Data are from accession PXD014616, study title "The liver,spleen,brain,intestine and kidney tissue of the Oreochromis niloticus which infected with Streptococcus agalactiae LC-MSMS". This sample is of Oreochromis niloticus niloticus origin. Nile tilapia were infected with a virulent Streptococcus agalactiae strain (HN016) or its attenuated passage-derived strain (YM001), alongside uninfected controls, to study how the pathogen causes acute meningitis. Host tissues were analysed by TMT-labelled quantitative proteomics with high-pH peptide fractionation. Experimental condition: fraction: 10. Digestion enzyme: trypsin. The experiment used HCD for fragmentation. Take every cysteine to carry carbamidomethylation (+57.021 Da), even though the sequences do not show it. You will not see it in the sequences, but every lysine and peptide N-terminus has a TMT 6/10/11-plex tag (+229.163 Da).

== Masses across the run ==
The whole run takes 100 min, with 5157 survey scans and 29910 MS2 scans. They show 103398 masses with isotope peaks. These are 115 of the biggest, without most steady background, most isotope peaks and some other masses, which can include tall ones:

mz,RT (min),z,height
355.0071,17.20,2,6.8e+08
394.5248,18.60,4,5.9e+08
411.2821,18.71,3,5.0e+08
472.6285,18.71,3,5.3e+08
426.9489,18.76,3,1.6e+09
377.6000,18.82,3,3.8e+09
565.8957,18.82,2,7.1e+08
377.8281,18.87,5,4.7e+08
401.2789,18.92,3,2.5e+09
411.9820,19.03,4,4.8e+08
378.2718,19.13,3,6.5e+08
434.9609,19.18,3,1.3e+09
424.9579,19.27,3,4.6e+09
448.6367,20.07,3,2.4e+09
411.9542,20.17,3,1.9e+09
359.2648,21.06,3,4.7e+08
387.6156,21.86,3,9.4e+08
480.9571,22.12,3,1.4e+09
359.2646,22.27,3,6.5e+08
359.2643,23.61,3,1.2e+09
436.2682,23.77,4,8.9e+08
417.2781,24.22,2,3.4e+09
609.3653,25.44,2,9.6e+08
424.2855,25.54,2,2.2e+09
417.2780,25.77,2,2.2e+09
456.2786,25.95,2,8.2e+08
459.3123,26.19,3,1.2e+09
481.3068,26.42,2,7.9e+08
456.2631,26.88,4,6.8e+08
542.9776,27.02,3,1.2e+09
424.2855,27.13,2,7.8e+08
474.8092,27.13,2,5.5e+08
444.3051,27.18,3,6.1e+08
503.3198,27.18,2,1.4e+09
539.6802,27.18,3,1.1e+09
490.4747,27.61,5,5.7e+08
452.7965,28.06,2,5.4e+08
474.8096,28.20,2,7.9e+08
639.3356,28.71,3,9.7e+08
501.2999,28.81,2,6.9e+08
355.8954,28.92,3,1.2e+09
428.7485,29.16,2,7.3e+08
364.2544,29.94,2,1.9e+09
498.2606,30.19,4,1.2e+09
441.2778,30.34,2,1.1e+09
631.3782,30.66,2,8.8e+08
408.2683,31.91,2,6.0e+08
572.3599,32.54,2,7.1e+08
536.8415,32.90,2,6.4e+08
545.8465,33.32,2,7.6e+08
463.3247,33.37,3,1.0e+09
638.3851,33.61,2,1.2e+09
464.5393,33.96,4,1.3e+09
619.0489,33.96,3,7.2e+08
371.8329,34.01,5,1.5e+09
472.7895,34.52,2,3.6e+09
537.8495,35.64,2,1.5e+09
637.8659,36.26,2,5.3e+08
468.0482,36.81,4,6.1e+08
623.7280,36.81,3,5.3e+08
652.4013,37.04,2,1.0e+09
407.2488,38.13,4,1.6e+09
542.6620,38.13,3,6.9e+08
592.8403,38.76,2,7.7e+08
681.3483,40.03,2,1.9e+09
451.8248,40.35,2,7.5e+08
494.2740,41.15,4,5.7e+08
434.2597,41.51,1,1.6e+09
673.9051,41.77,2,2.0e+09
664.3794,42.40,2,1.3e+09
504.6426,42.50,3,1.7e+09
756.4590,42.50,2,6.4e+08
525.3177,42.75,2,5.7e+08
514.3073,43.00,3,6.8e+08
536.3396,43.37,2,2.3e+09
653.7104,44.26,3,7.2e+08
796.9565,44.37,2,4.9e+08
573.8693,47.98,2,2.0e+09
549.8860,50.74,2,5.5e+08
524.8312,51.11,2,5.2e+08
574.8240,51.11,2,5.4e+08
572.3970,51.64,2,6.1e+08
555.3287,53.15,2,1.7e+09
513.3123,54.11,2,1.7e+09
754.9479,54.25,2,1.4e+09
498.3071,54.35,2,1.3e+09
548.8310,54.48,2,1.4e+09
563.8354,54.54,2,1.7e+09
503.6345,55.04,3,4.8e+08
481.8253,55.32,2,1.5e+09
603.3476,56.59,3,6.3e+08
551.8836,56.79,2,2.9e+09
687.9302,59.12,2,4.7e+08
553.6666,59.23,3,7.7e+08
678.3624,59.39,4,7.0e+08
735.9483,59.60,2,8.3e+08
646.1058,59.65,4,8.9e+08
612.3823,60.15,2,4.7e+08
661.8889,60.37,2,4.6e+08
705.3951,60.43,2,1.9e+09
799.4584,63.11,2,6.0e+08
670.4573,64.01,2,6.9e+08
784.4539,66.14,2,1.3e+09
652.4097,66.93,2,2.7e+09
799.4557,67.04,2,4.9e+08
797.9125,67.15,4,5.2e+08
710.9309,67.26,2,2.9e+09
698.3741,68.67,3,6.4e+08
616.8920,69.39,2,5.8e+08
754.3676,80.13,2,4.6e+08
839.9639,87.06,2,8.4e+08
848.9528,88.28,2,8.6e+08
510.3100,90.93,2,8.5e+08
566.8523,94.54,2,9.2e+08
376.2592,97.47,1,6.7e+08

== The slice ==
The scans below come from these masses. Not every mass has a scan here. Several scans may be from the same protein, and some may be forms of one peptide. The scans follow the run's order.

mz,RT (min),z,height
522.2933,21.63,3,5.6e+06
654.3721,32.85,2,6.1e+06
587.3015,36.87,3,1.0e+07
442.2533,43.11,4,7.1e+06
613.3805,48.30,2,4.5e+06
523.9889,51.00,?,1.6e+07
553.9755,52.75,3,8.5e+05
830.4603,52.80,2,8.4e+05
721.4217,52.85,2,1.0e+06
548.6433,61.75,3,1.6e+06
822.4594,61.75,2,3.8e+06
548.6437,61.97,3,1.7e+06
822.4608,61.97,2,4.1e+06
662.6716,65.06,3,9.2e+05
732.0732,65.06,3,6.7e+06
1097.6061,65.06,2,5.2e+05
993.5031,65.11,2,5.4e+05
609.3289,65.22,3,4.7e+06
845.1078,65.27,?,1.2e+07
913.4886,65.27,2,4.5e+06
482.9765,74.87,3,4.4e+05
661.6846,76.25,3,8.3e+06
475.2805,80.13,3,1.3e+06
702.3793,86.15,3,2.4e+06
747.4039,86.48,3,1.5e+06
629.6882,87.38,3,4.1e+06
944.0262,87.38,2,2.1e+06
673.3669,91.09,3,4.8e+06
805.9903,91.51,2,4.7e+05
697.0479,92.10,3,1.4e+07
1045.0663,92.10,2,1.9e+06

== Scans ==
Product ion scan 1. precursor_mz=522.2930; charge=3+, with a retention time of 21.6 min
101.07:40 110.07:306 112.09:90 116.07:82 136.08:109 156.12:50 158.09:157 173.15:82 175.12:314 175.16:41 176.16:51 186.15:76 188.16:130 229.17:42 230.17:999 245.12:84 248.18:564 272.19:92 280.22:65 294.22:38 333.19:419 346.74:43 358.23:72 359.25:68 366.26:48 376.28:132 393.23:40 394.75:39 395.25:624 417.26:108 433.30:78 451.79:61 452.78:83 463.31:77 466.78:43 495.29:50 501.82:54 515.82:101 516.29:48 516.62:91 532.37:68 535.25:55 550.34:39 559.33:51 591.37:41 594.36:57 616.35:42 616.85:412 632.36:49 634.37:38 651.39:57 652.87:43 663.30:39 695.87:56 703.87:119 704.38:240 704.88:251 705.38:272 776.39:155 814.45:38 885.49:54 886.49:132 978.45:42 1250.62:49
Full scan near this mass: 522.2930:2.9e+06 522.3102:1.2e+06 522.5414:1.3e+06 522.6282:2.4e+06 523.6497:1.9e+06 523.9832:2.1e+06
Fragment ions: [(175.12, "y1"), (333.19, "y3"), (535.25, "y5"), (663.30, "y6"), (776.39, "y7"), (978.45, "y9"), (294.22, "b1^2"), (395.25, "b3^2"), (451.79, "b4^2"), (515.82, "b5^2"), (559.33, "b6^2"), (616.85, "b7^2"), (158.09, "y1-NH3"), (245.12, "y2-NH3"), (516.29, "precursor-H2O^3"), (516.62, "precursor-NH3^3"), (101.07, "immonium Q"), (112.09, "immonium R-NH3"), (230.17, "intact tag")]
Match: KSDLQSDASR (prob. 99%)

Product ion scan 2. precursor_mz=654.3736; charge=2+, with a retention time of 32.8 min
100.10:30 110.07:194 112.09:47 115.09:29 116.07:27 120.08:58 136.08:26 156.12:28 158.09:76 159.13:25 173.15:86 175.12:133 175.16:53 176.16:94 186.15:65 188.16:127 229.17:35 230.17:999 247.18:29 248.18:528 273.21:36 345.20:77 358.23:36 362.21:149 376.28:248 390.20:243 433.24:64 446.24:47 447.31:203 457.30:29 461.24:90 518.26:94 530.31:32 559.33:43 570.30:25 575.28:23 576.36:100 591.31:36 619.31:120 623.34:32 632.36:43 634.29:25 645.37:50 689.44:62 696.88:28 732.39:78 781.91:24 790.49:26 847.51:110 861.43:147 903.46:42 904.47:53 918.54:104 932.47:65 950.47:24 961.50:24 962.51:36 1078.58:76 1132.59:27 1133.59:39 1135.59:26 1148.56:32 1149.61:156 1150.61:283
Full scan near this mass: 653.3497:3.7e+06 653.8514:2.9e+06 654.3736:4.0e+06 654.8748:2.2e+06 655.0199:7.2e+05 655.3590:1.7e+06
Fragment ions: [(376.28, "y1"), (447.31, "y2"), (576.36, "y3"), (689.44, "y4"), (790.49, "y5"), (847.51, "y6"), (918.54, "y7"), (390.20, "b1"), (461.24, "b2"), (518.26, "b3"), (619.31, "b4"), (732.39, "b5"), (861.43, "b6"), (932.47, "b7"), (559.33, "y3-NH3"), (362.21, "a1"), (433.24, "a2"), (591.31, "a4"), (645.37, "precursor-H2O^2"), (230.17, "intact tag")]
Match: CAGTLEAK (prob. 99%)

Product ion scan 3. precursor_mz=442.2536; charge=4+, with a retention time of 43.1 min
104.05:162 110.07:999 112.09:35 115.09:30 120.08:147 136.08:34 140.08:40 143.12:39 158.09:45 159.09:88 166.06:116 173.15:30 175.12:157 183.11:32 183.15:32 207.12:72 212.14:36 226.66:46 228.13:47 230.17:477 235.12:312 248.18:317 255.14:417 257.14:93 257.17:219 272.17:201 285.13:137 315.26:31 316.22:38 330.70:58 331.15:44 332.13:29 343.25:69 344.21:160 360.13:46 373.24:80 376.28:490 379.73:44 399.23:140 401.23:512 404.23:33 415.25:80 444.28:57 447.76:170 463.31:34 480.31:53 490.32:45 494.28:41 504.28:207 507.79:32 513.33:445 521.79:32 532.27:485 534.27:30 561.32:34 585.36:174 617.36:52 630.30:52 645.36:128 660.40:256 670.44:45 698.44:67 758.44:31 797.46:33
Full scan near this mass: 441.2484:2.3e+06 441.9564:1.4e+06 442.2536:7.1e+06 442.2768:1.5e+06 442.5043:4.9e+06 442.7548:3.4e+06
Fragment ions: [(376.28, "y1"), (513.33, "y2"), (257.17, "y2^2"), (660.40, "y3"), (330.70, "y3^2"), (797.46, "y4"), (399.23, "y4^2"), (447.76, "y5^2"), (561.32, "y7^2"), (344.21, "b1"), (401.23, "b2"), (532.27, "b3"), (645.36, "b4"), (758.44, "b5"), (316.22, "a1"), (373.24, "a2"), (504.28, "a3"), (617.36, "a4"), (207.12, "int(PH-CO)"), (228.13, "int(LN)"), (235.12, "int(PH)"), (257.14, "int(HF-CO)"), (285.13, "int(HF)"), (104.05, "immonium M"), (110.07, "immonium H"), (120.08, "immonium F"), (230.17, "intact tag")]
Match: NGMILNPHFHK (prob. 99%)

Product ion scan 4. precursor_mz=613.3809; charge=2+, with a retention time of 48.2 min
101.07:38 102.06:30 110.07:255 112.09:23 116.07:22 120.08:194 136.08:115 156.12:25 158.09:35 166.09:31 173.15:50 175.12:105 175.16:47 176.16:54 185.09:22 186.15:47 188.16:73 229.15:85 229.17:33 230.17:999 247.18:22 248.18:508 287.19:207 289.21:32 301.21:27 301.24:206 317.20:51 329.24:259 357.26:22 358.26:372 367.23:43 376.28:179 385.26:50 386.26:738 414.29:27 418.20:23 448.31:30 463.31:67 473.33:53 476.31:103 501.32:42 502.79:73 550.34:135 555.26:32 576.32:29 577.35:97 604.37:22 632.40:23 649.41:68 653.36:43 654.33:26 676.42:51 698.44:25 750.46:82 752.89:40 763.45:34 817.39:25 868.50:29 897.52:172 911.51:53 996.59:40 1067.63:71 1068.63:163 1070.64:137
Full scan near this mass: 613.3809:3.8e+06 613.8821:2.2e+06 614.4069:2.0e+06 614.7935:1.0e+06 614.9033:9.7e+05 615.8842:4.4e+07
Fragment ions: [(376.28, "y1"), (463.31, "y2"), (550.34, "y3"), (649.41, "y4"), (750.46, "y5"), (897.52, "y6"), (329.24, "b1"), (476.31, "b2"), (577.35, "b3"), (676.42, "b4"), (763.45, "b5"), (358.26, "y1-H2O"), (301.24, "a1"), (448.31, "a2"), (604.37, "precursor-H2O^2"), (120.08, "immonium F"), (230.17, "intact tag")]
Match: VFTVSSK (prob. 99%)

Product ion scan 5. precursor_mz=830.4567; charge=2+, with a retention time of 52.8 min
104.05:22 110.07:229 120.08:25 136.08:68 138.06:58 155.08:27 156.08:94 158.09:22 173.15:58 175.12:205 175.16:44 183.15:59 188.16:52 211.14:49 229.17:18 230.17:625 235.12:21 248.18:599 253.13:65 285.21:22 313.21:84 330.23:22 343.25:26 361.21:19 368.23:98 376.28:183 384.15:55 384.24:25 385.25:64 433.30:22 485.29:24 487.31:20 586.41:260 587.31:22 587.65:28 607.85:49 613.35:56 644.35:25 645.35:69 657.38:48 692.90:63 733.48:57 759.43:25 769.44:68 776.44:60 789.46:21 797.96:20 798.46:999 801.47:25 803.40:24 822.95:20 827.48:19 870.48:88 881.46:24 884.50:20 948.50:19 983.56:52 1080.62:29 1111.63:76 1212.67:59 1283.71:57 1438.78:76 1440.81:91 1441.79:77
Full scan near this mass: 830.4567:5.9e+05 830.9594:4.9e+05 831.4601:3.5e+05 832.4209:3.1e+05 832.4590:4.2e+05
Fragment ions: [(175.12, "y1"), (385.25, "y3"), (769.44, "y7"), (870.48, "y8"), (983.56, "y9"), (1111.63, "y10"), (1212.67, "y11"), (1283.71, "y12"), (948.50, "b7"), (158.09, "y1-NH3"), (368.23, "y3-NH3"), (384.24, "b2-CH4SO"), (485.29, "b3-CH4SO"), (613.35, "b4-CH4SO"), (827.48, "b6-CH4SO"), (884.50, "b7-CH4SO"), (1080.62, "b9-CH4SO"), (798.46, "precursor-CH4SO^2"), (104.05, "immonium M"), (230.17, "intact tag")]
Match: M[Oxidation]ATQLTGPVMPIR (prob. 90%)

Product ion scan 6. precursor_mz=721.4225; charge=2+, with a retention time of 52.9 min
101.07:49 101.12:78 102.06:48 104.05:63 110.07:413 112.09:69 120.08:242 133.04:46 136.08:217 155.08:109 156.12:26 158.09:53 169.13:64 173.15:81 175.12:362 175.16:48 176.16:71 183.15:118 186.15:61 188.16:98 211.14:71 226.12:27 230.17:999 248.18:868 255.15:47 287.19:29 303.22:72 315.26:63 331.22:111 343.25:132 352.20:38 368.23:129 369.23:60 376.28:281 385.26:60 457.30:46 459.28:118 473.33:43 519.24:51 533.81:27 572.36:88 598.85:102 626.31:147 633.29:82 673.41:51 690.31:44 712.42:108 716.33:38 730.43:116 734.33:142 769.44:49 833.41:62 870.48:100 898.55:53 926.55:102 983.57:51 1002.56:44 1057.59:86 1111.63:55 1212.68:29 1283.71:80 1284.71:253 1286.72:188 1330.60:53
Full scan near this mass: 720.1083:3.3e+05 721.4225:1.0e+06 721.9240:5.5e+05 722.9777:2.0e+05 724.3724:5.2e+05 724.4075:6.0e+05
Relative to scan 5, this peptide measures about 218.07 Da lighter. The peaks in common include scan 5's y1, y3, y7, y8, y9 and y10. Moved by the same mass: scan 5's b7 to 730.43 (b5 here).
Fragment ions: [(175.12, "y1"), (385.26, "y3"), (712.42, "y6"), (769.44, "y7"), (870.48, "y8"), (983.57, "y9"), (1111.63, "y10"), (331.22, "b1"), (459.28, "b2"), (572.36, "b3"), (673.41, "b4"), (730.43, "b5"), (926.55, "b7"), (1057.59, "b8"), (158.09, "y1-NH3"), (368.23, "y3-NH3"), (303.22, "a1"), (898.55, "a7"), (101.07, "immonium Q"), (104.05, "immonium M"), (112.09, "immonium R-NH3"), (230.17, "intact tag")]
Match: TQLTGPVMPIR (prob. 99%)

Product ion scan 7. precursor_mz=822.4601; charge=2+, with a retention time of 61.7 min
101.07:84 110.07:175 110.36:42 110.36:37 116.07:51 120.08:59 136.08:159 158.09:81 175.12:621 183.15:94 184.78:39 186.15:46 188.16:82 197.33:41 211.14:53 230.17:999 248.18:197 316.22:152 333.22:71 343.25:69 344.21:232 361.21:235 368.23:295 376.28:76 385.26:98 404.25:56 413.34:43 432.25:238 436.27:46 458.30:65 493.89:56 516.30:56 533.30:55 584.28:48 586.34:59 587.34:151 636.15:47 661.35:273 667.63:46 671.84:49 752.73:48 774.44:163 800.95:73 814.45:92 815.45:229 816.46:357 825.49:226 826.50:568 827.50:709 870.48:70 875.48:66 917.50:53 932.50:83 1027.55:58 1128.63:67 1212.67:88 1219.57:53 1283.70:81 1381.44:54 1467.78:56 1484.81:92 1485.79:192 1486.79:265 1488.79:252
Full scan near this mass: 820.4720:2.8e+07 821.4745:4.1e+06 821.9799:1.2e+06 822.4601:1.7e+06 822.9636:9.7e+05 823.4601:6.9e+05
Relative to scan 5, the neutral mass is about 15.99 Da lighter. Shared peaks include that scan's y1, y3, y8, y11 and y12. Moved by the same mass: scan 5's b7 to 932.50.
Fragment ions: [(175.12, "y1"), (385.26, "y3"), (516.30, "y4"), (870.48, "y8"), (1212.67, "y11"), (1283.70, "y12"), (361.21, "b1"), (432.25, "b2"), (533.30, "b3"), (661.35, "b4"), (774.44, "b5"), (875.48, "b6"), (932.50, "b7"), (1128.63, "b9"), (158.09, "y1-NH3"), (368.23, "y3-NH3"), (333.22, "a1"), (404.25, "a2"), (101.07, "immonium Q"), (230.17, "intact tag")]
Match: MATQLTGPVMPIR (prob. 99%)

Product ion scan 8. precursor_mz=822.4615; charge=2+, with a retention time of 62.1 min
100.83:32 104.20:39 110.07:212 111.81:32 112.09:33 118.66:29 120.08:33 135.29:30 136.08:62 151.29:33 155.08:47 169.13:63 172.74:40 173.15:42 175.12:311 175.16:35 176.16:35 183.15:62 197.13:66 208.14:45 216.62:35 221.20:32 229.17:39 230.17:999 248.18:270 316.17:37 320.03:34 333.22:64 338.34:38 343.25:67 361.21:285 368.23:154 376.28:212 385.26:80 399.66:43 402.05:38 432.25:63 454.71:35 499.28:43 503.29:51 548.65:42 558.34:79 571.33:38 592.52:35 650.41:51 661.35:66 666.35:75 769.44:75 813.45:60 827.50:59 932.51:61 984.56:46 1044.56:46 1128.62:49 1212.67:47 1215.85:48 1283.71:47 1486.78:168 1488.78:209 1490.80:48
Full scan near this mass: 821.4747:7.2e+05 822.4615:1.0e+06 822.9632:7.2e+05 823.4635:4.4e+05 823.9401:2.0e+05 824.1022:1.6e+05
Same precursor as scan 7 and at about the same time. Shared peaks include that scan's b2, b4, b7, b9, y1, y3, y11 and y12.
Fragment ions: [(175.12, "y1"), (385.26, "y3"), (769.44, "y7"), (1212.67, "y11"), (1283.71, "y12"), (361.21, "b1"), (432.25, "b2"), (661.35, "b4"), (932.51, "b7"), (1128.62, "b9"), (368.23, "y3-NH3"), (333.22, "a1"), (813.45, "precursor-H2O^2"), (112.09, "immonium R-NH3"), (230.17, "intact tag")]
Match: MATQLTGPVMPIR (prob. 99%)

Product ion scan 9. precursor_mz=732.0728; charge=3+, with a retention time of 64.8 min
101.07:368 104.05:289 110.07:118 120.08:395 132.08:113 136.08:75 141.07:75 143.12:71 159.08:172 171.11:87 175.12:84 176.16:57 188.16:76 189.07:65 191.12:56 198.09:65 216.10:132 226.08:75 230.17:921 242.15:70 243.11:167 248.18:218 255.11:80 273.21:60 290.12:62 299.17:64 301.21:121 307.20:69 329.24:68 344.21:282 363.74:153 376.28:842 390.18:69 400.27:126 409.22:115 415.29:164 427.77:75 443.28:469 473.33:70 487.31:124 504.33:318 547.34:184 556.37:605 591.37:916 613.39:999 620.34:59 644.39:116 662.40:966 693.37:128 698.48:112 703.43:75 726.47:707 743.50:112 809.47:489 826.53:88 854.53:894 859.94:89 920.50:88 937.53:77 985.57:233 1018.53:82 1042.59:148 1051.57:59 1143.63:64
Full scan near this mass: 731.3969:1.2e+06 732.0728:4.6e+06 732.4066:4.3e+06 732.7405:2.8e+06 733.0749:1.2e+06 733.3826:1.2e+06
Fragment ions: [(376.28, "y1"), (504.33, "y2"), (591.37, "y3"), (662.40, "y4"), (809.47, "y5"), (937.53, "y6"), (1051.57, "y7"), (344.21, "b1"), (443.28, "b2"), (556.37, "b3"), (613.39, "b4"), (726.47, "b5"), (854.53, "b6"), (985.57, "b7"), (1042.59, "b8"), (1143.63, "b9"), (487.31, "y2-NH3"), (644.39, "y4-H2O"), (920.50, "y6-NH3"), (415.29, "a2"), (698.48, "a5"), (826.53, "a6"), (141.07, "int(GT-H2O)"), (143.12, "int(IG-CO)"), (159.08, "int(GT)"), (171.11, "int(IG)"), (189.07, "int(MG)"), (198.09, "int(TN-H2O)"), (216.10, "int(TN)"), (242.15, "int(LQ)"), (243.11, "int(NQ)"), (290.12, "int(MGT)"), (299.17, "int(GLQ)"), (390.18, "int(NQF)"), (101.07, "immonium Q"), (104.05, "immonium M"), (120.08, "immonium F"), (230.17, "intact tag")]
Match: NVIGLQMGTNQFASQK (prob. 99%)

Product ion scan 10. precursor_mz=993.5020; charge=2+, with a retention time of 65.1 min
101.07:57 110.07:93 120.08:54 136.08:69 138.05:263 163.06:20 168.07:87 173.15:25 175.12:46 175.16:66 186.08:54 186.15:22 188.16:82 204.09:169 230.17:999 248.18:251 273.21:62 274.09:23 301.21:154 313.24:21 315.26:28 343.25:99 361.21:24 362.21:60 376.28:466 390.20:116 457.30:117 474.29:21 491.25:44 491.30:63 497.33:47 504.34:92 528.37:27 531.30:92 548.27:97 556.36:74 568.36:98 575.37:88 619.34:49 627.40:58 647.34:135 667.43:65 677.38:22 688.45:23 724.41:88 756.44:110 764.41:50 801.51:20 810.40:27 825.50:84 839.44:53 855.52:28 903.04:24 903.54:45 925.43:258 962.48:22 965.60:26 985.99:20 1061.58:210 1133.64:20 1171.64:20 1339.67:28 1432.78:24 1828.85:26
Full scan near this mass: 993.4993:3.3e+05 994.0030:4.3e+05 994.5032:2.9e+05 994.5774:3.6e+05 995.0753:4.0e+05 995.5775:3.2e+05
Fragment ions: [(376.28, "y1"), (491.30, "y2"), (677.38, "y3"), (764.41, "y4"), (1061.58, "y7"), (531.30, "y7^2"), (1339.67, "y9"), (390.20, "b1"), (491.25, "b2"), (548.27, "b3"), (647.34, "b4"), (810.40, "b5"), (925.43, "b6"), (362.21, "a1"), (619.34, "a4"), (136.08, "immonium Y"), (230.17, "intact tag")]
Match: CTGVYDPSLSWDK (prob. 99%)

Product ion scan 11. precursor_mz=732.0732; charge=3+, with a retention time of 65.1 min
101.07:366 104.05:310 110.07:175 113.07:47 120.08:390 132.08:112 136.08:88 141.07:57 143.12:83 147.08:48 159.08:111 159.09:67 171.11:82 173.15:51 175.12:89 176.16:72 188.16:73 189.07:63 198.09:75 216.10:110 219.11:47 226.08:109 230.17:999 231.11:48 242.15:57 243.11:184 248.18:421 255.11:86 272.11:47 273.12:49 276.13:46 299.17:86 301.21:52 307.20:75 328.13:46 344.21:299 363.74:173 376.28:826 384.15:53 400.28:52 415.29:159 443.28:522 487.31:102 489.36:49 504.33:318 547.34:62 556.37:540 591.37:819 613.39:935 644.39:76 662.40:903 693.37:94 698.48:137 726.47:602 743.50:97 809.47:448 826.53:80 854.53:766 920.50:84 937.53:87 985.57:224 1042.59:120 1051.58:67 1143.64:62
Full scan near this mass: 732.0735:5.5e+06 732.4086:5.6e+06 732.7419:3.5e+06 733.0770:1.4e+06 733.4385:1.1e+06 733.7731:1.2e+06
The same precursor as scan 9 and at about the same time. Shared peaks include scan 9's b9, y1, y2, y3, y4, y5, y6 and y7.
Fragment ions: [(376.28, "y1"), (504.33, "y2"), (591.37, "y3"), (662.40, "y4"), (809.47, "y5"), (937.53, "y6"), (1051.58, "y7"), (344.21, "b1"), (443.28, "b2"), (556.37, "b3"), (613.39, "b4"), (726.47, "b5"), (854.53, "b6"), (985.57, "b7"), (1042.59, "b8"), (1143.64, "b9"), (487.31, "y2-NH3"), (644.39, "y4-H2O"), (920.50, "y6-NH3"), (415.29, "a2"), (698.48, "a5"), (826.53, "a6"), (141.07, "int(GT-H2O)"), (143.12, "int(IG-CO)"), (159.08, "int(GT)"), (171.11, "int(IG)"), (189.07, "int(MG)"), (198.09, "int(TN-H2O)"), (216.10, "int(TN)"), (219.11, "int(FA)"), (242.15, "int(LQ)"), (243.11, "int(NQ)"), (255.11, "int(GTN-H2O)"), (273.12, "int(GTN)"), (276.13, "int(QF)"), (299.17, "int(GLQ)"), (101.07, "immonium Q"), (104.05, "immonium M"), (120.08, "immonium F"), (230.17, "intact tag")]
Match: NVIGLQMGTNQFASQK (prob. 99%)

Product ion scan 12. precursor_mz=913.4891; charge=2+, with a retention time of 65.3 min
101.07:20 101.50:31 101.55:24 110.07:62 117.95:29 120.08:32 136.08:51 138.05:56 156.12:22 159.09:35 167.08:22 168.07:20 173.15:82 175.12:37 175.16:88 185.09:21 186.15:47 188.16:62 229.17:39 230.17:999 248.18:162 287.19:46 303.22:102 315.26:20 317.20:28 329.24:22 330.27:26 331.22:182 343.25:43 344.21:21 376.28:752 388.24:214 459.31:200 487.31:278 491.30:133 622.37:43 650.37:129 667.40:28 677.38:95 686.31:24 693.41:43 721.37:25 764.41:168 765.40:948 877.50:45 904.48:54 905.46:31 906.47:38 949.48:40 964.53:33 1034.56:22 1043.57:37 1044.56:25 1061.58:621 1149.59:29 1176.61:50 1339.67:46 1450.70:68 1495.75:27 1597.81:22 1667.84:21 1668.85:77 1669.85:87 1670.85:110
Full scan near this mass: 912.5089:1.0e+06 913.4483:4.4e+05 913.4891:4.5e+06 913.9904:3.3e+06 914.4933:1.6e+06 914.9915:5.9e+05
Relative to scan 10, the neutral mass is about 160.03 Da lighter. Shared peaks include scan 10's y1, y2, y3, y4, y7 and y9. Shifted by that mass: that scan's b2 to 331.22 (b1 here), b3 to 388.24 (b2 here), b4 to 487.31 (b3 here), b5 to 650.37 (b4 here), b6 to 765.40 (b5 here).
Fragment ions: [(376.28, "y1"), (491.30, "y2"), (677.38, "y3"), (764.41, "y4"), (877.50, "y5"), (964.53, "y6"), (1061.58, "y7"), (1176.61, "y8"), (1339.67, "y9"), (1495.75, "y11"), (331.22, "b1"), (388.24, "b2"), (487.31, "b3"), (650.37, "b4"), (765.40, "b5"), (949.48, "b7"), (1149.59, "b9"), (1450.70, "b11"), (1043.57, "y7-H2O"), (1044.56, "b8-H2O"), (303.22, "a1"), (459.31, "a3"), (622.37, "a4"), (904.48, "precursor-H2O^2"), (167.08, "int(PS-H2O)"), (185.09, "int(PS)"), (686.31, "int(PSLSWD)"), (136.08, "immonium Y"), (159.09, "immonium W"), (230.17, "intact tag")]
Match: TGVYDPSLSWDK (prob. 99%)

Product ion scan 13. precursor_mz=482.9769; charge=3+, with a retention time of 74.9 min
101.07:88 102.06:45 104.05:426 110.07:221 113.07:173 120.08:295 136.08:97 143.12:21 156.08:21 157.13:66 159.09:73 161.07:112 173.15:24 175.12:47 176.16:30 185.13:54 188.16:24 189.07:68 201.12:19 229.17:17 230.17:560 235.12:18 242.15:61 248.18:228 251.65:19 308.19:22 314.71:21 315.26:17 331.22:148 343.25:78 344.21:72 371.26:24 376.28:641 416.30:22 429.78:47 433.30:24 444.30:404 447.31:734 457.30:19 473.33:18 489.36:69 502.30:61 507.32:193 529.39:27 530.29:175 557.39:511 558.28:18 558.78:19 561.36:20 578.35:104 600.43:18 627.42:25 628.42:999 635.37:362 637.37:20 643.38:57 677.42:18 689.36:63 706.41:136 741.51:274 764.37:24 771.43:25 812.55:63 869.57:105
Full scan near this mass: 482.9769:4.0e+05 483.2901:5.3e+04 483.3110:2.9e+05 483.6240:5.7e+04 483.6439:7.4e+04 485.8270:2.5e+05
Fragment ions: [(376.28, "y1"), (447.31, "y2"), (578.35, "y3"), (635.37, "y4"), (706.41, "y5"), (331.22, "b1"), (444.30, "b2"), (557.39, "b3"), (628.42, "b4"), (741.51, "b5"), (812.55, "b6"), (869.57, "b7"), (416.30, "a2"), (529.39, "a3"), (600.43, "a4"), (157.13, "int(IA-CO)"), (161.07, "int(GM-CO)"), (185.13, "int(IA)"), (189.07, "int(GM)"), (242.15, "int(LAG)"), (104.05, "immonium M"), (230.17, "intact tag")]
Match: TLIALAGMAK (prob. 99%)

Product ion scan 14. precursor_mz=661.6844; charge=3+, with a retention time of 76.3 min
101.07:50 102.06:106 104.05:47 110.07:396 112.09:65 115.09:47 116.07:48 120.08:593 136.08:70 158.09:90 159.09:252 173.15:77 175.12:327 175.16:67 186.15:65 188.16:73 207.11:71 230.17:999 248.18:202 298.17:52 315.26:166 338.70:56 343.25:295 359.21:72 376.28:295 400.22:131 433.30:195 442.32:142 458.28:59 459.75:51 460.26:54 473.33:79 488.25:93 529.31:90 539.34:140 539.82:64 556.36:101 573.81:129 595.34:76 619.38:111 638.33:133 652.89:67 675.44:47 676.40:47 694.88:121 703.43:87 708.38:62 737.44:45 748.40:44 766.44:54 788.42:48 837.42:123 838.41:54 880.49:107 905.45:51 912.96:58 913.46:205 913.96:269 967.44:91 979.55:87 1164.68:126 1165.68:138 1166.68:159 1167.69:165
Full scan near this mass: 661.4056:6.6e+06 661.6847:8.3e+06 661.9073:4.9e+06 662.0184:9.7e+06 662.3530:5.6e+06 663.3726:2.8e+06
Fragment ions: [(175.12, "y1"), (708.38, "y5"), (837.42, "y6"), (748.40, "y9^2"), (359.21, "b1"), (488.25, "b2"), (573.81, "b5^2"), (638.33, "b6^2"), (694.88, "b7^2"), (158.09, "y1-NH3"), (460.26, "a2"), (788.42, "int(EWKD)"), (102.06, "immonium E"), (112.09, "immonium R-NH3"), (120.08, "immonium F"), (159.09, "immonium W"), (230.17, "intact tag")]
Match: EEWKDELWSFR (prob. 99%)

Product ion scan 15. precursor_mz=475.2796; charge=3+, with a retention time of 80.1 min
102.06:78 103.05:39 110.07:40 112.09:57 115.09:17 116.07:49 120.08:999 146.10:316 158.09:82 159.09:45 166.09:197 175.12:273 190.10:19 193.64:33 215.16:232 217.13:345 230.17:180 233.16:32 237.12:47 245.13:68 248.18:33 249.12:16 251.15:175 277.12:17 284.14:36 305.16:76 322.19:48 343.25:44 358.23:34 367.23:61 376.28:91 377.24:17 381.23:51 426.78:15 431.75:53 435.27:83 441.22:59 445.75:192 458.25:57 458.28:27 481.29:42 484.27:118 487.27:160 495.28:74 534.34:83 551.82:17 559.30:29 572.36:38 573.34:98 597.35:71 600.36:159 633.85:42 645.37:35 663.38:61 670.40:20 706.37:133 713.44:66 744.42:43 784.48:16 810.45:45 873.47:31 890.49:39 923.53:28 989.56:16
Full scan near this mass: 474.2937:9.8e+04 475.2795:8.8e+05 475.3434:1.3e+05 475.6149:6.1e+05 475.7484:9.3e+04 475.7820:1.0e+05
Fragment ions: [(175.12, "y1"), (322.19, "y2"), (435.27, "y3"), (534.34, "y4"), (663.38, "y5"), (810.45, "y6"), (923.53, "y7"), (193.64, "b1^2"), (251.15, "b2^2"), (381.23, "b4^2"), (890.49, "b5"), (445.75, "b5^2"), (989.56, "b6"), (495.28, "b6^2"), (551.82, "b7^2"), (158.09, "y1-NH3"), (305.16, "y2-NH3"), (645.37, "y5-H2O"), (484.27, "b2-NH3"), (597.35, "b3-NH3"), (744.42, "b4-NH3"), (873.47, "b5-NH3"), (249.12, "int(FE-CO)"), (277.12, "int(FE)"), (102.06, "immonium E"), (112.09, "immonium R-NH3"), (120.08, "immonium F"), (230.17, "intact tag")]
Match: RDIFEVLFR (prob. 99%)

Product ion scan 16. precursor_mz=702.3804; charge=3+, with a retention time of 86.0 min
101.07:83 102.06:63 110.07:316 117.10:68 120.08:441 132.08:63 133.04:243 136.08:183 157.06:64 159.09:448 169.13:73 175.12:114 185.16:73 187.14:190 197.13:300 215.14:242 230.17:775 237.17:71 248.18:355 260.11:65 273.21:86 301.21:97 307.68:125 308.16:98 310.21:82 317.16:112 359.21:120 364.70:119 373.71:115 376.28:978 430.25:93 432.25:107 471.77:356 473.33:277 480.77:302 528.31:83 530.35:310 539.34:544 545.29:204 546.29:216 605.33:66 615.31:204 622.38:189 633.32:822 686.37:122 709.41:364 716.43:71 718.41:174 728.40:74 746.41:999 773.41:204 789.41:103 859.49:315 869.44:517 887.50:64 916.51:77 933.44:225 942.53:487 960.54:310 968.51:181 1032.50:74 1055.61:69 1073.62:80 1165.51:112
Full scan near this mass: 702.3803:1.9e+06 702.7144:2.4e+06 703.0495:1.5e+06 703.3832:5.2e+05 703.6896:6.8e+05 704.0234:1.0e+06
Fragment ions: [(376.28, "y1"), (539.34, "y2"), (686.37, "y3"), (773.41, "y4"), (933.44, "y5"), (1032.50, "y6"), (301.21, "b1"), (432.25, "b2"), (546.29, "b3"), (633.32, "b4"), (746.41, "b5"), (859.49, "b6"), (960.54, "b7"), (1073.62, "b8"), (622.38, "y3-CH4SO"), (709.41, "y4-CH4SO"), (869.44, "y5-CH4SO"), (968.51, "y6-CH4SO"), (615.31, "b4-H2O"), (728.40, "b5-H2O"), (942.53, "b7-H2O"), (1055.61, "b8-H2O"), (273.21, "a1"), (605.33, "a4"), (718.41, "a5"), (187.14, "int(IT-CO)"), (197.13, "int(IT-H2O)"), (215.14, "int(IT)"), (260.11, "int(VC)"), (133.04, "immonium C(cam)"), (136.08, "immonium Y"), (230.17, "intact tag")]
Match: AMNSLITLVCSM[Oxidation]YK (prob. 99%)

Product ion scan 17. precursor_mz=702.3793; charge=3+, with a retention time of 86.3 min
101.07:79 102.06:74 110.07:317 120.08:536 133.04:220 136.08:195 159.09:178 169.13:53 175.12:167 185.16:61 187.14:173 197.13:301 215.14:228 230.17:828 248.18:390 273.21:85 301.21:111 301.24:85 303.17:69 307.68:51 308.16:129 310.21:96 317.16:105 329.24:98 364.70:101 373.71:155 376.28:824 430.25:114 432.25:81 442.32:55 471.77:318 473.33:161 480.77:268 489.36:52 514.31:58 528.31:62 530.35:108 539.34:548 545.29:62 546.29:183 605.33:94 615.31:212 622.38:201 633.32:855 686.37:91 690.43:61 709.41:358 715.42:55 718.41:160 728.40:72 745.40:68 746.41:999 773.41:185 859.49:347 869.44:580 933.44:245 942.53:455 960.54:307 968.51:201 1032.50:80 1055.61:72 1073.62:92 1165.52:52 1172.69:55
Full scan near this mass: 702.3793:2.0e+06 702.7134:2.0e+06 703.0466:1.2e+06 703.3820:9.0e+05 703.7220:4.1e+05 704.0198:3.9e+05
The same precursor as scan 16 and at about the same time. The peaks in common include that scan's b7, b8, y1, y2, y3, y4, y5 and y6.
Fragment ions: [(376.28, "y1"), (539.34, "y2"), (686.37, "y3"), (773.41, "y4"), (933.44, "y5"), (1032.50, "y6"), (301.21, "b1"), (432.25, "b2"), (546.29, "b3"), (633.32, "b4"), (746.41, "b5"), (859.49, "b6"), (960.54, "b7"), (1073.62, "b8"), (1172.69, "b9"), (622.38, "y3-CH4SO"), (709.41, "y4-CH4SO"), (869.44, "y5-CH4SO"), (968.51, "y6-CH4SO"), (615.31, "b4-H2O"), (728.40, "b5-H2O"), (942.53, "b7-H2O"), (1055.61, "b8-H2O"), (273.21, "a1"), (605.33, "a4"), (718.41, "a5"), (187.14, "int(IT-CO)"), (197.13, "int(IT-H2O)"), (215.14, "int(IT)"), (133.04, "immonium C(cam)"), (136.08, "immonium Y"), (230.17, "intact tag")]
Match: AMNSLITLVCSM[Oxidation]YK (prob. 99%)

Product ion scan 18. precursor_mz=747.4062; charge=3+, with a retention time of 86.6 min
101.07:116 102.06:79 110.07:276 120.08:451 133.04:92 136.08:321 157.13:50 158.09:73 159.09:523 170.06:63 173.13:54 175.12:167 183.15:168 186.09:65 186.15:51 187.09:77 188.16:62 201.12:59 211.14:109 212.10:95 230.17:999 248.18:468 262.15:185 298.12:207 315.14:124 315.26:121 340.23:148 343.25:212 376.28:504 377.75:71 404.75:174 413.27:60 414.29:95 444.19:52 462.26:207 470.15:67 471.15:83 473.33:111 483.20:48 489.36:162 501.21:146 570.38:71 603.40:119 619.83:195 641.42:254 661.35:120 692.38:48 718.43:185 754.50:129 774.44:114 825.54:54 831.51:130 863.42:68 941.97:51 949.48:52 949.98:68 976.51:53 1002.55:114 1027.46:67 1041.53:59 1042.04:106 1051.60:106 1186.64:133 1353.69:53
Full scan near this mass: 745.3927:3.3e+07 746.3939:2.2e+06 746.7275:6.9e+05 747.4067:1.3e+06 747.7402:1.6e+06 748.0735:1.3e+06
Fragment ions: [(376.28, "y1"), (340.23, "y3^2"), (404.75, "y4^2"), (462.26, "y5^2"), (619.83, "y8^2"), (1353.69, "y9"), (949.48, "y14^2"), (343.25, "b1"), (414.29, "b2"), (661.35, "b4"), (774.44, "b5"), (1002.55, "b7"), (315.26, "a1"), (473.33, "a3"), (102.06, "immonium E"), (120.08, "immonium F"), (133.04, "immonium C(cam)"), (230.17, "intact tag"), (949.98, "y14^2 isotope")]
Match: LASCLIDSIDDEFRK (prob. 99%)

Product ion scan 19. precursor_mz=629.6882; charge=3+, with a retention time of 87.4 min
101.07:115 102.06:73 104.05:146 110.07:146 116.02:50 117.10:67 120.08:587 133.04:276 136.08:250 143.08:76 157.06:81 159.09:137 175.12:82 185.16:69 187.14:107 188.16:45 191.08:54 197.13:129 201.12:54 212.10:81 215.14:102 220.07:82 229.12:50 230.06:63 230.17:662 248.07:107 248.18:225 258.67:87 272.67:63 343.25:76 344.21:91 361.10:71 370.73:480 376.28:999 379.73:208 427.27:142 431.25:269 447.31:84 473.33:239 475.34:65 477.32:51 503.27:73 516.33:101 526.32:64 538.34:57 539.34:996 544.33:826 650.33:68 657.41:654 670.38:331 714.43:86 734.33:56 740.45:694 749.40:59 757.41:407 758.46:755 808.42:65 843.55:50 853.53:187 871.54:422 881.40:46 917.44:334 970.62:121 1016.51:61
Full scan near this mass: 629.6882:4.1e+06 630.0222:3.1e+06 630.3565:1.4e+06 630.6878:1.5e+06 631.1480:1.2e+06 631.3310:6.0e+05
Fragment ions: [(376.28, "y1"), (539.34, "y2"), (670.38, "y3"), (757.41, "y4"), (917.44, "y5"), (1016.51, "y6"), (344.21, "b1"), (431.25, "b2"), (544.33, "b3"), (657.41, "b4"), (758.46, "b5"), (871.54, "b6"), (970.62, "b7"), (526.32, "b3-H2O"), (740.45, "b5-H2O"), (853.53, "b6-H2O"), (516.33, "a3"), (843.55, "a6"), (187.14, "int(IT-CO)"), (197.13, "int(IT-H2O)"), (201.12, "int(SL)"), (215.14, "int(IT)"), (220.07, "int(CS-CO)"), (230.06, "int(CS-H2O)"), (248.07, "int(CS)"), (104.05, "immonium M"), (133.04, "immonium C(cam)"), (136.08, "immonium Y"), (230.17, "intact tag")]
Match: NSLITLVCSMYK (prob. 99%)

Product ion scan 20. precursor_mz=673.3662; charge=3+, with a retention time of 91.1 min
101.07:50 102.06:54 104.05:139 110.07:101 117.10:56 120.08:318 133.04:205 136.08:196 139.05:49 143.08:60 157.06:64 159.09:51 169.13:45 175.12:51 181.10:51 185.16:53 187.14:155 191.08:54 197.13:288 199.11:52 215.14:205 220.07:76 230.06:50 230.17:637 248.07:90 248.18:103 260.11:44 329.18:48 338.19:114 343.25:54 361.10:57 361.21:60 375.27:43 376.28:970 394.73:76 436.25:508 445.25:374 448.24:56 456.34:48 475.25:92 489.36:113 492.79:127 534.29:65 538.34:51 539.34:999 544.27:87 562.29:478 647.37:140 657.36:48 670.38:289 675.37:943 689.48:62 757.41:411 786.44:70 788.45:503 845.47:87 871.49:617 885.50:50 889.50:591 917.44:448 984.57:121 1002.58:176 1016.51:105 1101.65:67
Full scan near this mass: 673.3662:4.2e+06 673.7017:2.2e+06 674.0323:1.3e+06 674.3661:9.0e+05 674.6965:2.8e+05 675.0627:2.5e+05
Against scan 19, this peptide measures about 131.03 Da heavier. The peaks in common include that scan's y1, y2, y3, y4, y5 and y6. Moved by the same mass: that scan's b1 to 475.25 (b2 here), b2 to 562.29 (b3 here), b3 to 675.37 (b4 here), b4 to 788.45 (b5 here), b5 to 889.50 (b6 here).
Fragment ions: [(376.28, "y1"), (539.34, "y2"), (670.38, "y3"), (757.41, "y4"), (917.44, "y5"), (1016.51, "y6"), (361.21, "b1"), (475.25, "b2"), (562.29, "b3"), (675.37, "b4"), (788.45, "b5"), (889.50, "b6"), (1002.58, "b7"), (1101.65, "b8"), (544.27, "b3-H2O"), (657.36, "b4-H2O"), (871.49, "b6-H2O"), (984.57, "b7-H2O"), (534.29, "a3"), (647.37, "a4"), (187.14, "int(IT-CO)"), (197.13, "int(IT-H2O)"), (215.14, "int(IT)"), (220.07, "int(CS-CO)"), (230.06, "int(CS-H2O)"), (248.07, "int(CS)"), (260.11, "int(VC)"), (104.05, "immonium M"), (133.04, "immonium C(cam)"), (136.08, "immonium Y"), (230.17, "intact tag")]
Match: MNSLITLVCSMYK (prob. 99%)

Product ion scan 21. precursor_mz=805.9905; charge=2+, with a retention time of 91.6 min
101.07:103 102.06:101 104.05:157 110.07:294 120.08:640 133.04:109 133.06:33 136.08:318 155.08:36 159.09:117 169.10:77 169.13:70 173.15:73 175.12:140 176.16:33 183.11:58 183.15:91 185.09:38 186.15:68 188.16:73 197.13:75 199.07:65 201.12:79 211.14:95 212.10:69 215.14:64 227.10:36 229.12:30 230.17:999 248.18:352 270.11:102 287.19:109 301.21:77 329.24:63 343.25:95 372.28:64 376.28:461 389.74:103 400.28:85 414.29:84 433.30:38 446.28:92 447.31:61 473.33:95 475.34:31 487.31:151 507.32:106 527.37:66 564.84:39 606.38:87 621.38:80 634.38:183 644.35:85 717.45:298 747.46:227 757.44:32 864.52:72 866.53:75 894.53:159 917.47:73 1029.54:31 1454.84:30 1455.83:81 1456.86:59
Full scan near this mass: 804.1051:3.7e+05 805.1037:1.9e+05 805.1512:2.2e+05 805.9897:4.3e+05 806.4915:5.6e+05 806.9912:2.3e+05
Fragment ions: [(376.28, "y1"), (507.32, "y2"), (717.45, "y4"), (864.52, "y5"), (287.19, "b1"), (400.28, "b2"), (487.31, "b3"), (634.38, "b4"), (747.46, "b5"), (894.53, "b6"), (372.28, "a2"), (606.38, "a4"), (866.53, "a6"), (104.05, "immonium M"), (120.08, "immonium F"), (230.17, "intact tag")]
Match: GLSFLFPLMK (prob. 99%)

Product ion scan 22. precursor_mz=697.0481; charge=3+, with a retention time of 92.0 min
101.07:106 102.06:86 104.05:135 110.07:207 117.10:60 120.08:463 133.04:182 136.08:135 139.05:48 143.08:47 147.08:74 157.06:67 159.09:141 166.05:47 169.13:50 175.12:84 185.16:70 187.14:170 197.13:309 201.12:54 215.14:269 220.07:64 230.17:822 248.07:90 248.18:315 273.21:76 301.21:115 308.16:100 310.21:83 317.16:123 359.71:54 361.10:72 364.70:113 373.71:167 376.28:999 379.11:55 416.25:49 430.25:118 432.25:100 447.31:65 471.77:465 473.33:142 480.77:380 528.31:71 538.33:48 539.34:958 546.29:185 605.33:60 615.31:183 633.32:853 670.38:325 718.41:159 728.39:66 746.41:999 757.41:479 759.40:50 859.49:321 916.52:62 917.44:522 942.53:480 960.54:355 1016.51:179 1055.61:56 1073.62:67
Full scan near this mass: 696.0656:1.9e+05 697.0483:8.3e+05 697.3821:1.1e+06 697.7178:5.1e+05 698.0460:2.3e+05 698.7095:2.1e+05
Against scan 17, the neutral mass is about 15.99 Da lighter. Shared peaks include that scan's b3, b4, b5, b6, b7, b8, y1 and y2. Shifted by that mass: scan 17's y3 to 670.38, y4 to 757.41, y5 to 917.44, y6 to 1016.51.
Fragment ions: [(376.28, "y1"), (539.34, "y2"), (670.38, "y3"), (757.41, "y4"), (917.44, "y5"), (1016.51, "y6"), (301.21, "b1"), (432.25, "b2"), (546.29, "b3"), (633.32, "b4"), (746.41, "b5"), (859.49, "b6"), (960.54, "b7"), (1073.62, "b8"), (615.31, "b4-H2O"), (728.39, "b5-H2O"), (942.53, "b7-H2O"), (1055.61, "b8-H2O"), (273.21, "a1"), (605.33, "a4"), (718.41, "a5"), (187.14, "int(IT-CO)"), (197.13, "int(IT-H2O)"), (201.12, "int(SL)"), (215.14, "int(IT)"), (220.07, "int(CS-CO)"), (248.07, "int(CS)"), (361.10, "int(CSM-H2O)"), (379.11, "int(CSM)"), (104.05, "immonium M"), (133.04, "immonium C(cam)"), (136.08, "immonium Y"), (230.17, "intact tag")]
Match: AMNSLITLVCSMYK (prob. 99%)

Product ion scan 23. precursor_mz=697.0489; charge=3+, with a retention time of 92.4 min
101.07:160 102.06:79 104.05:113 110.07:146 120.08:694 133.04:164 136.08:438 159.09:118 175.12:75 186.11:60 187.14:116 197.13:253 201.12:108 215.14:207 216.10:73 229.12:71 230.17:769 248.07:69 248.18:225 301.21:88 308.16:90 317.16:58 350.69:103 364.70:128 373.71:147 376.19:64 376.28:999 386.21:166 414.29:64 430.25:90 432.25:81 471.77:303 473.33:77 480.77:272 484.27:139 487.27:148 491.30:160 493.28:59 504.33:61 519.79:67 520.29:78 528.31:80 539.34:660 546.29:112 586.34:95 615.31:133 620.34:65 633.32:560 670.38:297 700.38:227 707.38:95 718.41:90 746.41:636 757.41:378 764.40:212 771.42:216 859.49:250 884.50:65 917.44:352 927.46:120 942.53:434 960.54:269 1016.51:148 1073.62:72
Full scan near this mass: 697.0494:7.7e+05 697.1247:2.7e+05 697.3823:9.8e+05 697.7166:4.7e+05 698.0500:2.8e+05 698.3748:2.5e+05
The same precursor as scan 22 and at about the same time. The peaks in common include scan 22's b7, b8, y1, y2, y3, y4, y5 and y6.
Fragment ions: [(376.28, "y1"), (539.34, "y2"), (670.38, "y3"), (757.41, "y4"), (917.44, "y5"), (1016.51, "y6"), (301.21, "b1"), (432.25, "b2"), (546.29, "b3"), (633.32, "b4"), (746.41, "b5"), (859.49, "b6"), (960.54, "b7"), (1073.62, "b8"), (615.31, "b4-H2O"), (942.53, "b7-H2O"), (718.41, "a5"), (187.14, "int(IT-CO)"), (197.13, "int(IT-H2O)"), (201.12, "int(SL)"), (215.14, "int(IT)"), (248.07, "int(CS)"), (104.05, "immonium M"), (133.04, "immonium C(cam)"), (136.08, "immonium Y"), (230.17, "intact tag")]
Match: AMNSLITLVCSMYK (prob. 99%)

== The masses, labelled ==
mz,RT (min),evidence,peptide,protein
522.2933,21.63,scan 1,KSDLQSDASR,a variant or close relative of Dynamin N-terminal domain-containing protein (A0A669FAL3)
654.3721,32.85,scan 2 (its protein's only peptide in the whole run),CAGTLEAK,SRCR domain-containing protein (A0A669EE43) (rests on one peptide)
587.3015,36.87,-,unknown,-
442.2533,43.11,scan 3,NGMILNPHFHK,RPL13
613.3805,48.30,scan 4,VFTVSSK,Dynamin N-terminal domain-containing protein (A0A669FAL3)
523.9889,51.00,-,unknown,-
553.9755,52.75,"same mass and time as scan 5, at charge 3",M[Oxidation]ATQLTGPVMPIR,RPL13
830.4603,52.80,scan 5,M[Oxidation]ATQLTGPVMPIR,RPL13
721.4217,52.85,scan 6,TQLTGPVMPIR,RPL13
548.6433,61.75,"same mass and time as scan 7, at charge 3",MATQLTGPVMPIR,RPL13
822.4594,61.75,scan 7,MATQLTGPVMPIR,RPL13
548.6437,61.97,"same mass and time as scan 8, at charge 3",MATQLTGPVMPIR,RPL13
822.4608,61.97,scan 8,MATQLTGPVMPIR,RPL13
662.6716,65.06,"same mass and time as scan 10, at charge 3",CTGVYDPSLSWDK,Gamma-interferon-inducible lysosomal thiol reductase (A0A088PYZ7)
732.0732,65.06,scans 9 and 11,NVIGLQMGTNQFASQK,CNN1
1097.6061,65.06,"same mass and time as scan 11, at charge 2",NVIGLQMGTNQFASQK,CNN1
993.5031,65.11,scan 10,CTGVYDPSLSWDK,Gamma-interferon-inducible lysosomal thiol reductase (A0A088PYZ7)
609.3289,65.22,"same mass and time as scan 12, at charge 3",TGVYDPSLSWDK,Gamma-interferon-inducible lysosomal thiol reductase (A0A088PYZ7)
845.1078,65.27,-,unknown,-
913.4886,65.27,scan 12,TGVYDPSLSWDK,Gamma-interferon-inducible lysosomal thiol reductase (A0A088PYZ7)
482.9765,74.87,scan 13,TLIALAGMAK,CNN1
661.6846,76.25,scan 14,EEWKDELWSFR,Dynamin N-terminal domain-containing protein (A0A669FAL3)
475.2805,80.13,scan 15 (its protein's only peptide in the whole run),RDIFEVLFR,MTM1 (rests on one peptide)
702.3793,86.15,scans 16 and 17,AMNSLITLVCSM[Oxidation]YK,Gamma-interferon-inducible lysosomal thiol reductase (A0A088PYZ7)
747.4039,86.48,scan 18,LASCLIDSIDDEFRK,Dynamin N-terminal domain-containing protein (A0A669FAL3)
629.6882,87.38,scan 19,NSLITLVCSMYK,Gamma-interferon-inducible lysosomal thiol reductase (A0A088PYZ7)
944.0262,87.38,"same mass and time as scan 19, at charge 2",NSLITLVCSMYK,Gamma-interferon-inducible lysosomal thiol reductase (A0A088PYZ7)
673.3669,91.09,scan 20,MNSLITLVCSMYK,Gamma-interferon-inducible lysosomal thiol reductase (A0A088PYZ7)
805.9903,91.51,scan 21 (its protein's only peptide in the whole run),GLSFLFPLMK,EIF4G2 (rests on one peptide)
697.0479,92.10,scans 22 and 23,AMNSLITLVCSMYK,Gamma-interferon-inducible lysosomal thiol reductase (A0A088PYZ7)
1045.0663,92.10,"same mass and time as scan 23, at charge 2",AMNSLITLVCSMYK,Gamma-interferon-inducible lysosomal thiol reductase (A0A088PYZ7)

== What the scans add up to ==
- Scans 1, 4, 14 and 18: 4 peptides of Dynamin N-terminal domain-containing protein (LOC102082057, A0A669FAL3) or of its close relatives.
- Scans 3, 5, 6, 7 and 8: 3 peptides of 60S ribosomal protein L13 (RPL13, I3JF29). These scans cover residues 6-16 and 146-158 of its 211 residues.
- Scans 9, 11 and 13: 2 peptides of Calponin (CNN1, I3JMP3). These scans cover residues 122-131 and 163-178 of its 302 residues.
- Scans 10, 12, 16, 17, 19, 20, 22 and 23: 5 peptides of Gamma-interferon-inducible lysosomal thiol reductase (A0A088PYZ7). These scans cover residues 158-170 and 218-231 of its 252 residues.